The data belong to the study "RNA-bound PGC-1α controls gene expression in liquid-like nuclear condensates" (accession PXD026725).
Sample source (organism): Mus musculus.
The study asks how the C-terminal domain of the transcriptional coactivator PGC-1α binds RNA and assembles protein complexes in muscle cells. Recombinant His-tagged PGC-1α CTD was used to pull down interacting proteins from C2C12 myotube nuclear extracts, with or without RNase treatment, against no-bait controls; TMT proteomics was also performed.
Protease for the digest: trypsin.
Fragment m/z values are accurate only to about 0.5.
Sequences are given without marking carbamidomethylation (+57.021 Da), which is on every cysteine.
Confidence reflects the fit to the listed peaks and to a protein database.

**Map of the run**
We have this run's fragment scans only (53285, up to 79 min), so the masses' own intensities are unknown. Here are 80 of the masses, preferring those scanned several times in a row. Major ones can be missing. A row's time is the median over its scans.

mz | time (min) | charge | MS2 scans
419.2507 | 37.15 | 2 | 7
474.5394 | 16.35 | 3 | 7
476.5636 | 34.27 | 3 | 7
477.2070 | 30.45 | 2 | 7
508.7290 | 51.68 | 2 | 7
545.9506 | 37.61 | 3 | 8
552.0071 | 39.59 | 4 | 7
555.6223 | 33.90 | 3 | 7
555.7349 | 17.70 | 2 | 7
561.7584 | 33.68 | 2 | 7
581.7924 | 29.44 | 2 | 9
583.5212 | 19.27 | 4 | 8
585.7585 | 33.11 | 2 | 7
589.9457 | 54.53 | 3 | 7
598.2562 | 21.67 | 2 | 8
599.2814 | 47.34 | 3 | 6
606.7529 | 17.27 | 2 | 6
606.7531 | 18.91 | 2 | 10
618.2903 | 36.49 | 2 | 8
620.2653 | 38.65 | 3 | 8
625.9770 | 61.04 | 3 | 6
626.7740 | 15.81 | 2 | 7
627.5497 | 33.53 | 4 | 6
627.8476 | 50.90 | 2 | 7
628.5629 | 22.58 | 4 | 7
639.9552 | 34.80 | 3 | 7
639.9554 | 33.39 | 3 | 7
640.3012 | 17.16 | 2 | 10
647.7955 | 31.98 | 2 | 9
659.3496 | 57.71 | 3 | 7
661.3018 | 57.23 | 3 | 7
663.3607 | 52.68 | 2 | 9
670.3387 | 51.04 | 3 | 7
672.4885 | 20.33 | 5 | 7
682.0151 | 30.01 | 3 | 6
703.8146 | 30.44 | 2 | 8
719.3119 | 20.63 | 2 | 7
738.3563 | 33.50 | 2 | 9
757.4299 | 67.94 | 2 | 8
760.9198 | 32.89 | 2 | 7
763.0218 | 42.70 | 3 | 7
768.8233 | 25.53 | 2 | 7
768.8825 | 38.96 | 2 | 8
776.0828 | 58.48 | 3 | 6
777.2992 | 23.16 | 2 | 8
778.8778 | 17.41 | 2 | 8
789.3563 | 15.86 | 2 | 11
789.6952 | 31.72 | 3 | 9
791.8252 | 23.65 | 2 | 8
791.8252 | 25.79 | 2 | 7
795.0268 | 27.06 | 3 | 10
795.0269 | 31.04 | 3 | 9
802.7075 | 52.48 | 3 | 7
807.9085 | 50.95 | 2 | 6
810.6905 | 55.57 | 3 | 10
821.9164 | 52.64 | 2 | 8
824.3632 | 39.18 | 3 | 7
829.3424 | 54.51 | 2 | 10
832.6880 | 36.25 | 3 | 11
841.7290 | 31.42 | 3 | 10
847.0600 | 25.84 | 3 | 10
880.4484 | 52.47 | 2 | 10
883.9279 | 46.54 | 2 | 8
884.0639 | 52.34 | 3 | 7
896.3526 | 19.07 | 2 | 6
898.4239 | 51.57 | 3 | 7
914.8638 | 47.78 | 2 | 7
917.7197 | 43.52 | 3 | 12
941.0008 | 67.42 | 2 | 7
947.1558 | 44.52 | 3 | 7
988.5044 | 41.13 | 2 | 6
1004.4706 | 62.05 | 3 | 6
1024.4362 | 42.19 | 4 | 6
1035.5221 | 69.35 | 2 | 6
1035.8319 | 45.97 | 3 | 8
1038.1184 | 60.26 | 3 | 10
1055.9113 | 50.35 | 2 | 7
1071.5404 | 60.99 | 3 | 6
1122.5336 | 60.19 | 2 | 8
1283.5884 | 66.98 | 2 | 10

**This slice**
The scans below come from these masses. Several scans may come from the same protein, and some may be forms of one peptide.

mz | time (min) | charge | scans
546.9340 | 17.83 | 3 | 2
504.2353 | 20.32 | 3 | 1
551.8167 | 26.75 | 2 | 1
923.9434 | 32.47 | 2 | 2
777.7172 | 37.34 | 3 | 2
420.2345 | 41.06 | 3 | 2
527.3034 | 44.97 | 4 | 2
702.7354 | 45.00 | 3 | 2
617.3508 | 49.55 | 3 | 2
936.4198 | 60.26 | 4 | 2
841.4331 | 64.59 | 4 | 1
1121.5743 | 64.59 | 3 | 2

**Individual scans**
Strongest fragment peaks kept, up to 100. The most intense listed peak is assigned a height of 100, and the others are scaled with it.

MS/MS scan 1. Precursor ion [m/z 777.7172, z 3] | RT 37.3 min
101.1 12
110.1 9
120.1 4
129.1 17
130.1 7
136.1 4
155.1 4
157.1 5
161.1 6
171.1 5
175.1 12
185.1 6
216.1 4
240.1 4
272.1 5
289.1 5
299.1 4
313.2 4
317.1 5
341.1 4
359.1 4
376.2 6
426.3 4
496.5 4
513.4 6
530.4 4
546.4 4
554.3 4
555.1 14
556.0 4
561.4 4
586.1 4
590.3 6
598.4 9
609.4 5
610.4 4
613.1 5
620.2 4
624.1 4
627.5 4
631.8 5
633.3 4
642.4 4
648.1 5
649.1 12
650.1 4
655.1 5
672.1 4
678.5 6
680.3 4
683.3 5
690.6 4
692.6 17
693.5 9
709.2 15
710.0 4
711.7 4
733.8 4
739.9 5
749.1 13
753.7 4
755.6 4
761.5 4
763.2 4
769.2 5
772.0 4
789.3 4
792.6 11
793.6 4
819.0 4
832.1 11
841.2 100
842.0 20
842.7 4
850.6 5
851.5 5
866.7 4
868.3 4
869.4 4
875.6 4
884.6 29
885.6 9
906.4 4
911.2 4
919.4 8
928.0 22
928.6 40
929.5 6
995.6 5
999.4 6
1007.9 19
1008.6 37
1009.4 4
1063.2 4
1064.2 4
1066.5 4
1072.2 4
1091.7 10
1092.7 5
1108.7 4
Marked peaks: 175.1: y_1 +R, 513.4: y_4 +PQI, 1108.7: y_10, 598.4: y_11^2+ +S, 649.1: y_12^2+ +T, 692.6: y_13^2+ +S, 749.1: y_14^2+ +L, 792.6: y_15^2+ +S, 841.2: y_16^2+ +P, 884.6: y_17^2+ +S, 928.0: y_18^2+ +S, 1007.9: y_19^2+ +C, 317.1: b_3 +TSQ, 1091.7: y_10-NH3, 709.2: y_20-H2O^3+, 161.1: a_2, 555.1: y_10^2+ or y_16-H2O^3+, 832.1: b_17^2+ or y_16-H2O^2+, 1092.7: y_10-NH3 M+1
Candidate peptides: {"TSQCSSPSLSTSPGSPTRPQIR": "high, 99%"}
From: Zinc finger E-box-binding homeobox 1 (Zeb1, Q64318)

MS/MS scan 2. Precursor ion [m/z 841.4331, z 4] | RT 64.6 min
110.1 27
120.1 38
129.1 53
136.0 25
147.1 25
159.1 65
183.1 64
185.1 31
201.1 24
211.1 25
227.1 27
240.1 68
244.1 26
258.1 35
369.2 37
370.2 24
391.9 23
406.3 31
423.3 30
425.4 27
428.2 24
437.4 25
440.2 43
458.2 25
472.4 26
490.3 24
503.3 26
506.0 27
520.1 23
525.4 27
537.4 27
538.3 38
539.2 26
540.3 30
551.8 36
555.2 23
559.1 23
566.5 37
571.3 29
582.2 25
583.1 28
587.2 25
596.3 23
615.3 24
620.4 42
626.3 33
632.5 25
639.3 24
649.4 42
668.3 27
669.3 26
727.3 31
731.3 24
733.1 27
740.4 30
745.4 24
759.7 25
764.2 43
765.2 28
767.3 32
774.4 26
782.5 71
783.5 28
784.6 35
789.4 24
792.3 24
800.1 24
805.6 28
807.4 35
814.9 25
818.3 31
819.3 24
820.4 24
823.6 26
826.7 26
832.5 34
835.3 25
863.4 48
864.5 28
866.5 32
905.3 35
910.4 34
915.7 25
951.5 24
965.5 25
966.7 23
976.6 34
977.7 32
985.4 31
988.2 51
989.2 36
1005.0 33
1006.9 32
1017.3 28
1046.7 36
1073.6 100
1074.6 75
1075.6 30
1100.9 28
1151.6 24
Marked peaks: 147.1: y_1 +K, 406.3: y_4 +GTT, 649.4: y_6 +QD, 764.2: y_7 +D, 863.4: y_8 +V, 976.6: y_9 +L, 1073.6: y_10 +P, 537.4: y_10^2+, 784.6: y_23^3+, 258.1: b_2 +EQ, 458.2: b_4 +EA, 910.4: b_18^2+, 129.1: y_1-H2O, 503.3: y_5-H2O, 240.1: b_2-H2O, 440.2: b_4-H2O, 626.3: b_6-H2O, 774.4: a_8, 110.1: imm H, 765.2: y_7 M+1, 864.5: y_8 M+1, 1074.6: y_10 M+1
Candidate peptides: {"EQEAVSASPIQQGGHSVISAISLPLVDQDGTTK": "fairly high, 90%"}
From: Zinc finger E-box-binding homeobox 1 (Zeb1, Q64318)

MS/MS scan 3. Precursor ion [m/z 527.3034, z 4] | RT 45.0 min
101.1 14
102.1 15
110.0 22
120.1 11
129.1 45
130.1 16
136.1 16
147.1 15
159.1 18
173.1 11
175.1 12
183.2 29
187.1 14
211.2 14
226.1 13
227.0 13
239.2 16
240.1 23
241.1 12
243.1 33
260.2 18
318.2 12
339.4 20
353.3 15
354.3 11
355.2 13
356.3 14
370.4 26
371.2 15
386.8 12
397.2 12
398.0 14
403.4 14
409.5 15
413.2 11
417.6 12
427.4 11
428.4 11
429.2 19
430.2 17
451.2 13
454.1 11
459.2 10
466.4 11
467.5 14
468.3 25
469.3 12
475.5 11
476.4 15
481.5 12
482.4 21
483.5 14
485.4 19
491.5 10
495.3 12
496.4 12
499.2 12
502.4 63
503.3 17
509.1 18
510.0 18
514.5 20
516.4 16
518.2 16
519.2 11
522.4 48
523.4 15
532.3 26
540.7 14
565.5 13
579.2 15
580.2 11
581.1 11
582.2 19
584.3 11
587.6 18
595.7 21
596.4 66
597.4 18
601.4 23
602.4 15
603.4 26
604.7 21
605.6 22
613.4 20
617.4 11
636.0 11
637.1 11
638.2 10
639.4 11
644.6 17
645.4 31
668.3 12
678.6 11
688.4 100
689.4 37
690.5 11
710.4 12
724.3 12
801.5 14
Marked peaks: 147.1: y_1 +K, 260.2: y_2 +I, 502.4: y_4 +NQ, 601.4: y_5 +V, 688.4: y_6 +S, 801.5: y_7 +L, 514.5: y_9^2+ +EP, 613.4: b_5, 239.2: b_2-H2O, 353.3: b_3-NH3, 129.1: y_1-H2O or b_2^2+, 370.4: b_3 or y_3-H2O, 503.3: y_4 M+1, 689.4: y_6 M+1
Candidate peptides: {"QKIENKPLQEPLSVNQIK": "high, 99%"}
From: Zinc finger E-box-binding homeobox 1 (Zeb1, Q64318)

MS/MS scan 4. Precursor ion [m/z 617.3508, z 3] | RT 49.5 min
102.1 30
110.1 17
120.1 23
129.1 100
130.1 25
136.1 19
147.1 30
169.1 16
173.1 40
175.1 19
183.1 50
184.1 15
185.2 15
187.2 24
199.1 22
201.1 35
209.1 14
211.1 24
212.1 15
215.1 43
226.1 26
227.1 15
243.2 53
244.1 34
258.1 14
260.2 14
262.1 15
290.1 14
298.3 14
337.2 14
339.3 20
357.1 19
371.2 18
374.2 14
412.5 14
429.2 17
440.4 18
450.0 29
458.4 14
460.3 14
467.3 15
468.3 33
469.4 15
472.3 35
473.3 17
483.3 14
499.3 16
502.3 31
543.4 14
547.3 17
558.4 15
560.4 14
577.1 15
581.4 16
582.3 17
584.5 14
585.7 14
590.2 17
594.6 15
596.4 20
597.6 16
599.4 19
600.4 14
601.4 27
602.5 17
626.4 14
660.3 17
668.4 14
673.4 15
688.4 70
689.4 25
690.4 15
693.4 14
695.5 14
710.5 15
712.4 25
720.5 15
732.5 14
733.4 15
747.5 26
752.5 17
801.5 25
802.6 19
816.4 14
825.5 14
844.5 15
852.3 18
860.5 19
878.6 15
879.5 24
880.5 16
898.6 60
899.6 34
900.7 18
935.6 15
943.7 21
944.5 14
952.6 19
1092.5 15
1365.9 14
Compared with scan 3, this peptide measures about 256.15 Da lighter. Shared peaks include that scan's y_1, y_2, y_4, y_5, y_6 and y_7. Moved by the same mass: scan 3's b_5 to 357.1 (b_3 here).
Marked peaks: 147.1: y_1 +K, 260.2: y_2 +I, 502.3: y_4 +NQ, 601.4: y_5 +V, 688.4: y_6 +S, 801.5: y_7 +L, 898.6: y_8 +P, 450.0: y_8^2+, 1365.9: y_12, 747.5: y_13^2+ +K, 243.2: b_2 +IE, 357.1: b_3 +N, 695.5: b_6 +KPL, 412.5: b_7^2+ +Q, 952.6: b_8 +E, 129.1: y_1-H2O, 371.2: y_3-NH3, 467.3: b_4-H2O, 215.1: a_2, 582.3: b_5 or b_10^2+, 689.4: y_6 M+1, 899.6: y_8 M+1
Candidate peptides: {"IENKPLQEPLSVNQIK": "high, 99%"}
From: Zinc finger E-box-binding homeobox 1 (Zeb1, Q64318)

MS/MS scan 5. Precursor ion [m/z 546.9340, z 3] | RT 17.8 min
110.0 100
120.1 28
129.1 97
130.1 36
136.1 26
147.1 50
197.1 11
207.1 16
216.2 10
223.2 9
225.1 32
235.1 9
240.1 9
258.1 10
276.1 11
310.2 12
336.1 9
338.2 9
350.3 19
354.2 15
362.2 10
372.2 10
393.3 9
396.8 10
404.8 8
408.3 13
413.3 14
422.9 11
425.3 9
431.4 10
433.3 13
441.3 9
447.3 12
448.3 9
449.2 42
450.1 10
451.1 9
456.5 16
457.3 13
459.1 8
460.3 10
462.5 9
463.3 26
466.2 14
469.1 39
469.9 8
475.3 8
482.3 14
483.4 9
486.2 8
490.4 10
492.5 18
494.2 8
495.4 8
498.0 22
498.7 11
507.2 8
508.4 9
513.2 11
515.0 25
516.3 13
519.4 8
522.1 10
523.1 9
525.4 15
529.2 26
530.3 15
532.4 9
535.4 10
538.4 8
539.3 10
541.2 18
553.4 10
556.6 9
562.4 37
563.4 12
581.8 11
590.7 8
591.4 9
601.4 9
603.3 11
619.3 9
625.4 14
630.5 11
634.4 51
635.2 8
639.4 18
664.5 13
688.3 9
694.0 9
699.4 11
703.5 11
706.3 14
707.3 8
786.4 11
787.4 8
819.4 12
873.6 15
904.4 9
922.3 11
Marked peaks: 147.1: y_1 +K, 362.2: y_3 +SK, 449.2: y_4 +S, 225.1: y_4^2+, 562.4: y_5 +I, 699.4: y_6 +H, 786.4: y_7 +S, 873.6: y_8 +S, 634.4: y_12^2+, 469.1: y_13^3+ +H, 235.1: b_2 +FS, 372.2: b_3 +H, 459.1: b_4 +S, 516.3: b_5 +G, 603.3: b_6 +S, 539.3: b_10^2+, 639.4: b_12^2+ +IS, 129.1: y_1-H2O, 207.1: a_2, 110.0: imm H, 120.1: imm F, 136.1: imm Y, 450.1: y_4 M+1, 563.4: y_5 M+1
Candidate peptides: {"FSHSGSYSSHISSKK": "high, 99%"}
From: Zinc finger E-box-binding homeobox 1 (Zeb1, Q64318) (or a close relative)

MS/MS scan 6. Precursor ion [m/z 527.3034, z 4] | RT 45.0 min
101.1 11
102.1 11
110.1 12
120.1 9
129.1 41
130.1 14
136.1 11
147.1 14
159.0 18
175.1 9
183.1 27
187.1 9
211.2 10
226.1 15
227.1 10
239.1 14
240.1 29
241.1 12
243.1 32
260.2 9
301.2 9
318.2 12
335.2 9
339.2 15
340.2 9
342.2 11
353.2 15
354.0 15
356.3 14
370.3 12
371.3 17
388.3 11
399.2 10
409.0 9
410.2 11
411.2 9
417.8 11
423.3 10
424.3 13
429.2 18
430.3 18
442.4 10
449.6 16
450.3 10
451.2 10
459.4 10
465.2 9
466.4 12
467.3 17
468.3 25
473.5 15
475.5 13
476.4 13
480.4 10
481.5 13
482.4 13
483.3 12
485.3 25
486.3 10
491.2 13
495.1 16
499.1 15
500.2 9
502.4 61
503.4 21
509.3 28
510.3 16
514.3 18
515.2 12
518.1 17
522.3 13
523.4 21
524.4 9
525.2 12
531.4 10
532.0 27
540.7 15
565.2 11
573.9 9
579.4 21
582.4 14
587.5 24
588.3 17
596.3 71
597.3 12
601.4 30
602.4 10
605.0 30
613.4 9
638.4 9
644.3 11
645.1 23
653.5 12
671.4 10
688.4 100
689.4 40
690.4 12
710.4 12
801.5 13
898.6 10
Same precursor as scan 3 and at about the same time. Recurring here: that scan's b_5, y_1, y_2, y_4, y_5, y_6, y_7 and y_9^2+.
Marked peaks: 147.1: y_1 +K, 260.2: y_2 +I, 388.3: y_3 +Q, 502.4: y_4 +N, 601.4: y_5 +V, 688.4: y_6 +S, 801.5: y_7 +L, 898.6: y_8 +P, 514.3: y_9^2+ +E, 613.4: b_5, 605.0: b_10^2+, 653.5: b_11^2+ +P, 101.1: a_1, 342.2: a_3, 129.1: y_1-H2O or b_2^2+, 370.3: b_3 or y_3-H2O, 371.3: b_6^2+ or y_3-NH3, 503.4: y_4 M+1, 602.4: y_5 M+1, 689.4: y_6 M+1
Candidate peptides: {"QKIENKPLQEPLSVNQIK": "high, 99%"}
From: Zinc finger E-box-binding homeobox 1 (Zeb1, Q64318)

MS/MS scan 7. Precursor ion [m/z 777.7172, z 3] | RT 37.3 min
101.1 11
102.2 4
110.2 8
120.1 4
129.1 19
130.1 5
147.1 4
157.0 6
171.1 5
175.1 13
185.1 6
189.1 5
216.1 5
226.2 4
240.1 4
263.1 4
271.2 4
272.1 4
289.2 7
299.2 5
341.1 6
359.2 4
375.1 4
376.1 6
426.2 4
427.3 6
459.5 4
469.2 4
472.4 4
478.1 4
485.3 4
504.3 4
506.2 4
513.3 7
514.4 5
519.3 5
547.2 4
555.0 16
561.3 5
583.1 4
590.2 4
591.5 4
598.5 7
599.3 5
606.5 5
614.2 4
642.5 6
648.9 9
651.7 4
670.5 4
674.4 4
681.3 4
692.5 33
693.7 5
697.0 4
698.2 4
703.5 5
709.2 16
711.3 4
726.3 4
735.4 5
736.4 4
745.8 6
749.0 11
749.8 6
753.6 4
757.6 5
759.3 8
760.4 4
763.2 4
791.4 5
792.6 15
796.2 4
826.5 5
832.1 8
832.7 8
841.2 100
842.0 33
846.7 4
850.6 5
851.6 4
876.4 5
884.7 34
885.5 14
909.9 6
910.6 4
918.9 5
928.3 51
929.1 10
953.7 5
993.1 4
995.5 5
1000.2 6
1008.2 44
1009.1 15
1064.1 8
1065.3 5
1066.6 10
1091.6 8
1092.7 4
Same precursor as scan 1 and at about the same time. The peaks in common include scan 1's y_12^2+, y_13^2+, y_14^2+, y_15^2+, y_16^2+, y_17^2+, y_18^2+ and y_19^2+.
Marked peaks: 175.1: y_1 +R, 513.3: y_4 +PQI, 648.9: y_12^2+, 692.5: y_13^2+ +S, 749.0: y_14^2+ +L, 792.6: y_15^2+ +S, 841.2: y_16^2+ +P, 884.7: y_17^2+ +S, 928.3: y_18^2+ +S, 1008.2: y_19^2+ +C, 189.1: b_2 +TS, 709.2: y_20-H2O^3+, 289.2: a_3, 555.0: y_10^2+ or y_16-H2O^3+
Candidate peptides: {"TSQCSSPSLSTSPGSPTRPQIR": "high, 99%"}
From: Zinc finger E-box-binding homeobox 1 (Zeb1, Q64318)

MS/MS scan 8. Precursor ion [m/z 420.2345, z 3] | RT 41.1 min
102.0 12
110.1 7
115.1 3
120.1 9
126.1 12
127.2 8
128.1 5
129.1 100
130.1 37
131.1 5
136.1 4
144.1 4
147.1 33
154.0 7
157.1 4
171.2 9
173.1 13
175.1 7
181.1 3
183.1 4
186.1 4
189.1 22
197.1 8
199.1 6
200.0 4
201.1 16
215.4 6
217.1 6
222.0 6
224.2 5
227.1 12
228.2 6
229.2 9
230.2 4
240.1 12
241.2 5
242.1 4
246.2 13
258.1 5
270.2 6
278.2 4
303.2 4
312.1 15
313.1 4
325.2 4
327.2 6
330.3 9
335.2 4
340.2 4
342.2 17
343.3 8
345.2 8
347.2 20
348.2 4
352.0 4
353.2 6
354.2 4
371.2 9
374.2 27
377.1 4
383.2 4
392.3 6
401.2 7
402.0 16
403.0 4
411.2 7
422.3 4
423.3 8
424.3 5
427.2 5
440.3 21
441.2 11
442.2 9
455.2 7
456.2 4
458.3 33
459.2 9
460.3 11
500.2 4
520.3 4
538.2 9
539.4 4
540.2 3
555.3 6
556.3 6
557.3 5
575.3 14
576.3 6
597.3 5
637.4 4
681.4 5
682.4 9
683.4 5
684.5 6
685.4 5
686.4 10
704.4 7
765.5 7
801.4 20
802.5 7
Marked peaks: 147.1: y_1 +K, 246.2: y_2 +V, 347.2: y_3 +T, 460.3: y_4 +L, 575.3: y_5 +D, 704.4: y_6 +E, 801.4: y_7 +P, 401.2: y_7^2+, 217.1: b_2 +SE, 345.2: b_3 +K, 173.1: b_3^2+, 458.3: b_4 +L, 555.3: b_5 +P, 129.1: y_1-H2O, 229.2: y_2-NH3, 686.4: y_6-H2O, 327.2: b_3-H2O, 440.3: b_4-H2O, 189.1: a_2, 459.2: b_4 M+1, 576.3: y_5 M+1, 802.5: y_7 M+1
Candidate peptides: {"SEKLPEDLTVK": "high, 99%"}
From: Zinc finger E-box-binding homeobox 1 (Zeb1, Q64318)

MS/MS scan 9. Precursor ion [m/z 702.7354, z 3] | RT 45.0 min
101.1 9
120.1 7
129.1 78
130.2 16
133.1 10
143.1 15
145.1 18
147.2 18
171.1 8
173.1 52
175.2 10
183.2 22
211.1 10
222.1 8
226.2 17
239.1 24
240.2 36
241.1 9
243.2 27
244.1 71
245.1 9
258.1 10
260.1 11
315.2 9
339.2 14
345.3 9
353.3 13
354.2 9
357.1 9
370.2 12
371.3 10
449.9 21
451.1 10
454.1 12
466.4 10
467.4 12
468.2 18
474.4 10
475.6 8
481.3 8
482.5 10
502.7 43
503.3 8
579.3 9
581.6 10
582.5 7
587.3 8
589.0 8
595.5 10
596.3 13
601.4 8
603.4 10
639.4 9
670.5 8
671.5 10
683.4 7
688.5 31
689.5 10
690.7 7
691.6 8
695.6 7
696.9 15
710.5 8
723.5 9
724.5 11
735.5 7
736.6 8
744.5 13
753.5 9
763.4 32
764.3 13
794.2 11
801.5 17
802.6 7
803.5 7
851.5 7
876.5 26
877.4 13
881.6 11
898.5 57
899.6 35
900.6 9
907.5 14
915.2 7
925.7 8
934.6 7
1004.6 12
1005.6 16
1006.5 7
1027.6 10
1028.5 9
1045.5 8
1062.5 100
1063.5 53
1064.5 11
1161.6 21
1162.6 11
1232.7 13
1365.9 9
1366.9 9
The same neutral mass as scan 3, in a different charge state and at about the same time. Recurring here: that scan's y_1, y_2, y_5, y_6 and y_7.
Marked peaks: 147.2: y_1 +K, 260.1: y_2 +I, 601.4: y_5 +VNQ, 688.5: y_6 +S, 801.5: y_7 +L, 898.5: y_8 +P, 449.9: y_8^2+, 1027.6: y_9 +E, 1365.9: y_12 +PLQ, 683.4: y_12^2+, 925.7: y_16^2+, 753.5: b_13^2+, 502.7: b_13^3+, 670.5: y_6-H2O, 881.6: y_8-NH3, 240.2: b_2-NH3, 481.3: b_4-H2O, 723.5: b_6-H2O, 724.5: b_6-NH3, 934.6: b_8-NH3, 744.5: b_13-H2O^2+, 794.2: b_14-H2O^2+, 915.2: b_16-H2O^2+, 101.1: a_1, 129.1: b_2^2+ or y_1-H2O, 370.2: b_3 or y_3-H2O, 696.9: prec-H2O^3+, 689.5: y_6 M+1, 802.6: y_7 M+1, 899.6: y_8 M+1, 1366.9: y_12 M+1
Candidate peptides: {"QKIENKPLQEPLSVNQIK": "high, 99%"}
From: Zinc finger E-box-binding homeobox 1 (Zeb1, Q64318)

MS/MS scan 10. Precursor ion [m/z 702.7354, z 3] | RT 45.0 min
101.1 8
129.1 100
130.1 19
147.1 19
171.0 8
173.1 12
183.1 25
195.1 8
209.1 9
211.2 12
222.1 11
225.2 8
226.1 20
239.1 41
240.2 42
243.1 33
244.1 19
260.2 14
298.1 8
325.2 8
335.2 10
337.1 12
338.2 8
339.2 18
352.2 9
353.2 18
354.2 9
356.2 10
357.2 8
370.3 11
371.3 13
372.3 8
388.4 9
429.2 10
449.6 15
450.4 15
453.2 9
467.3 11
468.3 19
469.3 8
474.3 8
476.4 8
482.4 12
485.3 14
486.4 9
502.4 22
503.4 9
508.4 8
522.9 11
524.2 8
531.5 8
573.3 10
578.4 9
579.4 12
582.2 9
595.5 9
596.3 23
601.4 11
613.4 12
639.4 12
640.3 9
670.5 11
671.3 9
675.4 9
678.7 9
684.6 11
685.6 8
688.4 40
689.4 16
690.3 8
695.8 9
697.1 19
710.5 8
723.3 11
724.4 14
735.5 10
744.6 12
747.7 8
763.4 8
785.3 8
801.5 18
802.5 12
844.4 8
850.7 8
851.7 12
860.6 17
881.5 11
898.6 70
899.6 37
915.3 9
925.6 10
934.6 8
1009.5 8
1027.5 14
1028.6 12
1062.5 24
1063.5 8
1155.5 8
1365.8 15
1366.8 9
Same precursor as scan 9 and at about the same time. Shared peaks include scan 9's y_2, y_5, y_6, y_7, y_8, y_9, y_12 and y_16^2+.
Marked peaks: 147.1: y_1 +K, 260.2: y_2 +I, 388.4: y_3 +Q, 502.4: y_4 +N, 601.4: y_5 +V, 688.4: y_6 +S, 801.5: y_7 +L, 898.6: y_8 +P, 1027.5: y_9 +E, 578.4: y_10^2+ +Q, 1365.8: y_12 +PL, 747.7: y_13^2+ +K, 925.6: y_16^2+ +IEN, 370.3: b_3 +QKI, 613.4: b_5 +EN, 476.4: b_8^2+ +KPL, 881.5: y_8-NH3, 239.1: b_2-H2O, 240.2: b_2-NH3, 353.2: b_3-NH3, 934.6: b_8-NH3, 531.5: b_9-H2O^2+, 744.6: b_13-H2O^2+, 101.1: a_1, 129.1: b_2^2+ or y_1-H2O, 371.3: y_3-NH3 or b_6^2+, 697.1: prec-H2O^3+, 503.4: y_4 M+1, 689.4: y_6 M+1, 802.5: y_7 M+1, 899.6: y_8 M+1, 1366.8: y_12 M+1
Candidate peptides: {"QKIENKPLQEPLSVNQIK": "high, 99%"}
From: Zinc finger E-box-binding homeobox 1 (Zeb1, Q64318)

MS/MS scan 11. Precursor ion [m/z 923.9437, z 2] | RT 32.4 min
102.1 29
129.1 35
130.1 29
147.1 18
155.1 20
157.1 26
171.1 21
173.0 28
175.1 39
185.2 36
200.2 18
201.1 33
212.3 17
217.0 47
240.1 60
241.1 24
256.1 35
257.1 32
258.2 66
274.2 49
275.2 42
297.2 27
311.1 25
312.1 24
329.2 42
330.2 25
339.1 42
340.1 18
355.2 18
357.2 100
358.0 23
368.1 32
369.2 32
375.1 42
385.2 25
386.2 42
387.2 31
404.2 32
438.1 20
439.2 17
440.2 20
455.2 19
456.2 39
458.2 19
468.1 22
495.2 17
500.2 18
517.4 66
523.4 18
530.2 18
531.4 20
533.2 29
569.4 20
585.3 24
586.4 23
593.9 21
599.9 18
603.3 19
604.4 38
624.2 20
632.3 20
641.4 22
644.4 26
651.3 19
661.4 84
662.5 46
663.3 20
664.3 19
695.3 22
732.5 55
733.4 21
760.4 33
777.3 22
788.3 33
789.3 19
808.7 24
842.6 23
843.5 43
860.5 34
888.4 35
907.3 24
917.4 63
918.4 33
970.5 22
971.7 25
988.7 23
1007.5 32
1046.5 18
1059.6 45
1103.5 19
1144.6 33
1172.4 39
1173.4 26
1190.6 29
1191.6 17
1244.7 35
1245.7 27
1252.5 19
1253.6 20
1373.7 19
Marked peaks: 147.1: y_1 +K, 404.2: y_3 +EQ, 517.4: y_4 +L, 604.4: y_5 +S, 661.4: y_6 +G, 732.5: y_7 +A, 860.5: y_8 +Q, 988.7: y_9 +Q, 1059.6: y_10 +A, 1244.7: y_13 +GGA, 1373.7: y_14 +E, 217.0: b_2 +TD, 274.2: b_3 +G, 375.1: b_4 +T, 603.3: b_6 +VE, 788.3: b_9 +GGA, 129.1: y_1-H2O, 644.4: y_6-NH3, 256.1: b_3-H2O, 357.2: b_4-H2O, 456.2: b_5-H2O, 585.3: b_6-H2O, 632.3: a_7, 970.5: y_9-H2O or b_11-NH3, 662.5: y_6 M+1, 733.4: y_7 M+1, 789.3: b_9 M+1, 1245.7: y_13 M+1
Candidate peptides: {"TDGTVEGGAAQQAGSLEQK": "high, 99%"}
From: a variant or close relative of Zinc finger E-box-binding homeobox 1 (Zeb1, Q64318)

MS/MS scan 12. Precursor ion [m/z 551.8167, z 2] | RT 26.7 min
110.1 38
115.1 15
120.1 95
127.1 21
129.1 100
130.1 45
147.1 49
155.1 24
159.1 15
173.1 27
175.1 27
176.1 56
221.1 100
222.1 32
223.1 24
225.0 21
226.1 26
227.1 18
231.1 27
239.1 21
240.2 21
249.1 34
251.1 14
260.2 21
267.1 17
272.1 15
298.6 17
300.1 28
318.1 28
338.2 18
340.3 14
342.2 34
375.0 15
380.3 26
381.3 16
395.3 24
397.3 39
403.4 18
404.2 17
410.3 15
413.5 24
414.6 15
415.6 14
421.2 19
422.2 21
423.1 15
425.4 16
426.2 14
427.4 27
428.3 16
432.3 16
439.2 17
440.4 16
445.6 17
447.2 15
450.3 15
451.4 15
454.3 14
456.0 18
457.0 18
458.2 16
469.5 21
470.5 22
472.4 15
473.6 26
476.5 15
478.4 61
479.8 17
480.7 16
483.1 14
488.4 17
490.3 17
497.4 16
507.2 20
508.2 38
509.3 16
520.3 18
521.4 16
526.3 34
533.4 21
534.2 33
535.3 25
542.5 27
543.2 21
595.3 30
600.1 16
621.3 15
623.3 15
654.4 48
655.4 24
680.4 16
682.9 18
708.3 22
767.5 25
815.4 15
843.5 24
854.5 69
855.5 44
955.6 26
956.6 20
Marked peaks: 147.1: y_1 +K, 260.2: y_2 +I, 397.3: y_3 +H, 526.3: y_4 +E, 654.4: y_5 +K, 767.5: y_6 +L, 854.5: y_7 +S, 955.6: y_8 +T, 478.4: y_8^2+, 249.1: b_2 +FT, 843.5: b_7, 129.1: y_1-H2O, 231.1: b_2-H2O, 318.1: b_3-H2O, 221.1: a_2, 110.1: imm H, 655.4: y_5 M+1, 855.5: y_7 M+1
Candidate peptides: {"FTSLKEHIK": "high, 99%"}
From: Zinc finger E-box-binding homeobox 1 (Zeb1, Q64318)

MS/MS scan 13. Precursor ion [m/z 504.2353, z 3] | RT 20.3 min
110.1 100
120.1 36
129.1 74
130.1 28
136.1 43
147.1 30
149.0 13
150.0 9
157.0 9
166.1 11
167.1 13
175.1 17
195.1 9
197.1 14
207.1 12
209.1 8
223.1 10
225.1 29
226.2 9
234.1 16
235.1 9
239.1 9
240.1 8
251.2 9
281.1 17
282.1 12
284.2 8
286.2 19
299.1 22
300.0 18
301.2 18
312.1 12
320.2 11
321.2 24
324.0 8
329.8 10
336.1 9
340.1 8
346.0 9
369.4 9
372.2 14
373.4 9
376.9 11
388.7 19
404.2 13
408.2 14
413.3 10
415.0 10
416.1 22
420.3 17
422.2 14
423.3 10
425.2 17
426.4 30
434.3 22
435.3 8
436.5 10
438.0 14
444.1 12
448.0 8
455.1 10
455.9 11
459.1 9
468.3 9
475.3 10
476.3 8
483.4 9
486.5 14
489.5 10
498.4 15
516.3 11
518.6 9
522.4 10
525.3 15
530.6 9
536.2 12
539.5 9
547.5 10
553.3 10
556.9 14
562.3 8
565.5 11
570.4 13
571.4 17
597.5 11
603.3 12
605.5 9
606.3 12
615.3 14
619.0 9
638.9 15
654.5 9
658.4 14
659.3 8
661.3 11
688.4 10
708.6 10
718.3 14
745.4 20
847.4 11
Against scan 5, the neutral mass is about 128.10 Da lighter. Recurring here: scan 5's b_3, b_5, b_6 and y_1. Shifted by that mass: that scan's y_3 to 234.1 (y_2 here), y_4 to 321.2 (y_3 here), y_5 to 434.3 (y_4 here), y_6 to 571.4 (y_5 here), y_7 to 658.4 (y_6 here).
Marked peaks: 147.1: y_1 +K, 234.1: y_2 +S, 321.2: y_3 +S, 434.3: y_4 +I, 571.4: y_5 +H, 658.4: y_6 +S, 745.4: y_7 +S, 570.4: y_11^2+, 638.9: y_12^2+ +H, 426.4: y_12^3+, 372.2: b_3 +FSH, 516.3: b_5 +SG, 603.3: b_6 +S, 129.1: y_1-H2O, 207.1: a_2, 110.1: imm H, 120.1: imm F, 136.1: imm Y, 435.3: y_4 M+1
Candidate peptides: {"FSHSGSYSSHISSK": "high, 99%"}
From: Zinc finger E-box-binding homeobox 1 (Zeb1, Q64318) (or a close relative)

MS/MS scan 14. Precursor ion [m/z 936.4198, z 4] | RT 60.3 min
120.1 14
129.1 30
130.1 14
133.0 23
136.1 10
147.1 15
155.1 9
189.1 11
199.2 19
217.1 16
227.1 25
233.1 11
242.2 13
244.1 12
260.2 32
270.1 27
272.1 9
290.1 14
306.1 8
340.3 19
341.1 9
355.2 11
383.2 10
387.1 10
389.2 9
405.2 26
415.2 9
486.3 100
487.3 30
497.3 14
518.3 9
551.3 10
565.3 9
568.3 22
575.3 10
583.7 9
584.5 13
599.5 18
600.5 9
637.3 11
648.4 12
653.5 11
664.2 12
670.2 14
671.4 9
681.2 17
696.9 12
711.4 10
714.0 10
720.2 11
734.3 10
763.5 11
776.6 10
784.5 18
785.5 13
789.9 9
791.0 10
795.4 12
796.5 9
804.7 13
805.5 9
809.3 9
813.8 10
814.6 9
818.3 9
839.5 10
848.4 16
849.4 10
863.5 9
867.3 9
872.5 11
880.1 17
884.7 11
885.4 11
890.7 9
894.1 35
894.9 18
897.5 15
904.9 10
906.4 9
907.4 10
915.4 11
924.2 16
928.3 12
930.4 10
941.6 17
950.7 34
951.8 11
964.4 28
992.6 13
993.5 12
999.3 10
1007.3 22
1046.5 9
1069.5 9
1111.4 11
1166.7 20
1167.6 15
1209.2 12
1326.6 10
Marked peaks: 147.1: y_1 +K, 260.2: y_2 +L, 389.2: y_3 +E, 486.3: y_4 +P, 599.5: y_5 +L, 784.5: y_7 +NA, 897.5: y_8 +L, 1069.5: y_10 +GD, 1166.7: y_11 +P, 1326.6: y_12 +C, 217.1: b_2 +SE, 648.4: b_6, 795.4: b_7 +F, 763.5: b_14^2+, 894.1: b_16^2+ +TC, 950.7: b_17^2+ +L, 1209.2: b_21^2+, 129.1: y_1-H2O, 199.2: b_2-H2O, 415.2: b_4-H2O, 907.4: b_8-NH3, 964.4: b_9-NH3, 405.2: a_4, 120.1: imm F, 487.3: y_4 M+1, 600.5: y_5 M+1, 1167.6: y_11 M+1
Candidate peptides: {"SETDKSFEGARDDSTCLLCEDCPGDLNALPELK": "high, 99%"}
From: Zinc finger E-box-binding homeobox 1 (Zeb1, Q64318)

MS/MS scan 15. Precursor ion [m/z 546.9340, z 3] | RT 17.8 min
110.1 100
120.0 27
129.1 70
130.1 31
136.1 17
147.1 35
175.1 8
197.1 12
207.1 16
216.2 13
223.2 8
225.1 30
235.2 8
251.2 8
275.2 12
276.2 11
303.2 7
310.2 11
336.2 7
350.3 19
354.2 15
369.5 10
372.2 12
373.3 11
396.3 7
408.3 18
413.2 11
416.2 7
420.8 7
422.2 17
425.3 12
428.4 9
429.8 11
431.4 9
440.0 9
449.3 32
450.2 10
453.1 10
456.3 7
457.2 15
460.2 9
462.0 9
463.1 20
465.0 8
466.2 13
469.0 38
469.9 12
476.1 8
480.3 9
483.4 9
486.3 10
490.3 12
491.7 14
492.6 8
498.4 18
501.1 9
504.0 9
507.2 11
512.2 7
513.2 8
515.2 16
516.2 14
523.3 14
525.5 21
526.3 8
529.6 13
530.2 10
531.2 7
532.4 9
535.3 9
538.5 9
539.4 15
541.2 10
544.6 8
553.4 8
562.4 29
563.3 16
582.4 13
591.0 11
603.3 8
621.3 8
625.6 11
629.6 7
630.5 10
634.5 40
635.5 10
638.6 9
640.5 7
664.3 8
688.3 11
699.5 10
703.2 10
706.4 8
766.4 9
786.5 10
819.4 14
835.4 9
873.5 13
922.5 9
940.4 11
Same precursor as scan 5 and at about the same time. Recurring here: scan 5's b_10^2+, y_1, y_4, y_6, y_7, y_8, y_12^2+ and y_13^3+.
Marked peaks: 147.1: y_1 +K, 275.2: y_2 +K, 449.3: y_4 +SS, 699.5: y_6 +HI, 786.5: y_7 +S, 873.5: y_8 +S, 591.0: y_11^2+ +GSY, 634.5: y_12^2+ +S, 469.0: y_13^3+ +H, 235.2: b_2 +FS, 372.2: b_3 +H, 603.3: b_6 +SGS, 766.4: b_7 +Y, 940.4: b_9 +SS, 539.4: b_10^2+ +H, 129.1: y_1-H2O, 553.4: y_10-H2O^2+, 207.1: a_2, 562.4: y_5 or y_10^2+, 541.2: prec-H2O^3+, 110.1: imm H, 120.0: imm F, 136.1: imm Y, 450.2: y_4 M+1
Candidate peptides: {"FSHSGSYSSHISSKK": "high, 99%"}
From: Zinc finger E-box-binding homeobox 1 (Zeb1, Q64318) (or a close relative)

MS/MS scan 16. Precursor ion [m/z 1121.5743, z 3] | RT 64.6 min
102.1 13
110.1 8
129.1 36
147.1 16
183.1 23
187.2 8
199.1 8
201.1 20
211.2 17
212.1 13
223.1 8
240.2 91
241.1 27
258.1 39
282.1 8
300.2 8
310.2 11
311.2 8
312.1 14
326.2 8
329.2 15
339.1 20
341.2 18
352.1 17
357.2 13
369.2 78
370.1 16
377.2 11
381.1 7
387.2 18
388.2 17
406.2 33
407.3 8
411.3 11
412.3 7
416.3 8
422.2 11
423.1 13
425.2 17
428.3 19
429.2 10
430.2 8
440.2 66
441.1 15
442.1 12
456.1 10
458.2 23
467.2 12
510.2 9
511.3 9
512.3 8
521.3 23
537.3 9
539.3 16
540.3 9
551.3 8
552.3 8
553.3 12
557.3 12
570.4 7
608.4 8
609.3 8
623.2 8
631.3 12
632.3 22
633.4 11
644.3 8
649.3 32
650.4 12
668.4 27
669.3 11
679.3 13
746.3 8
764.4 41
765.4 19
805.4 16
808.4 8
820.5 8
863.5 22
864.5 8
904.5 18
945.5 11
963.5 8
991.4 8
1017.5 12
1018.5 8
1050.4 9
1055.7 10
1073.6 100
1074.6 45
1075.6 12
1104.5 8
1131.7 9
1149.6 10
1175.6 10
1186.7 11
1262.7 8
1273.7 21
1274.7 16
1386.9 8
Same neutral mass as scan 2, at another charge and at about the same time. The peaks in common include scan 2's b_4, y_1, y_4, y_6, y_7, y_8, y_10 and y_10^2+.
Marked peaks: 147.1: y_1 +K, 406.2: y_4 +GTT, 521.3: y_5 +D, 649.3: y_6 +Q, 764.4: y_7 +D, 863.5: y_8 +V, 1073.6: y_10 +PL, 537.3: y_10^2+, 1186.7: y_11 +L, 1273.7: y_12 +S, 258.1: b_2 +EQ, 387.2: b_3 +E, 458.2: b_4 +A, 557.3: b_5 +V, 644.3: b_6 +S, 129.1: y_1-H2O, 631.3: y_6-H2O, 632.3: y_6-NH3, 240.2: b_2-H2O, 369.2: b_3-H2O, 440.2: b_4-H2O, 102.1: a_1, 110.1: imm H, 407.3: y_4 M+1, 633.4: y_6-NH3 M+1, 650.4: y_6 M+1, 765.4: y_7 M+1, 864.5: y_8 M+1, 1074.6: y_10 M+1, 1274.7: y_12 M+1
Candidate peptides: {"EQEAVSASPIQQGGHSVISAISLPLVDQDGTTK": "high, 99%"}
From: Zinc finger E-box-binding homeobox 1 (Zeb1, Q64318)

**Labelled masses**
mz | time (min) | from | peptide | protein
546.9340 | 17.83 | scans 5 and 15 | FSHSGSYSSHISSKK | Zeb1 (or a close relative)
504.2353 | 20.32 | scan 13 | FSHSGSYSSHISSK | Zeb1 (or a close relative)
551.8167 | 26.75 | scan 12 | FTSLKEHIK | Zeb1
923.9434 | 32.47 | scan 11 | TDGTVEGGAAQQAGSLEQK | a variant or close relative of Zeb1
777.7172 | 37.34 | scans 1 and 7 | TSQCSSPSLSTSPGSPTRPQIR | Zeb1
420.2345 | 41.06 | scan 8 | SEKLPEDLTVK | Zeb1
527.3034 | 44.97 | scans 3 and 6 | QKIENKPLQEPLSVNQIK | Zeb1
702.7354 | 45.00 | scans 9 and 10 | QKIENKPLQEPLSVNQIK | Zeb1
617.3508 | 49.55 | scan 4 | IENKPLQEPLSVNQIK | Zeb1
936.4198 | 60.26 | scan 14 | SETDKSFEGARDDSTCLLCEDCPGDLNALPELK | Zeb1
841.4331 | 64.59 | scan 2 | EQEAVSASPIQQGGHSVISAISLPLVDQDGTTK | Zeb1
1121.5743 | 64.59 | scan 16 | EQEAVSASPIQQGGHSVISAISLPLVDQDGTTK | Zeb1

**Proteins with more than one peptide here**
- Scans 1, 2, 3, 4, 5, 6, 7, 8, 9, 10, 11, 12, 13, 14, 15 and 16: 10 peptides of Zinc finger E-box-binding homeobox 1 (Zeb1, Q64318) or of its close relatives.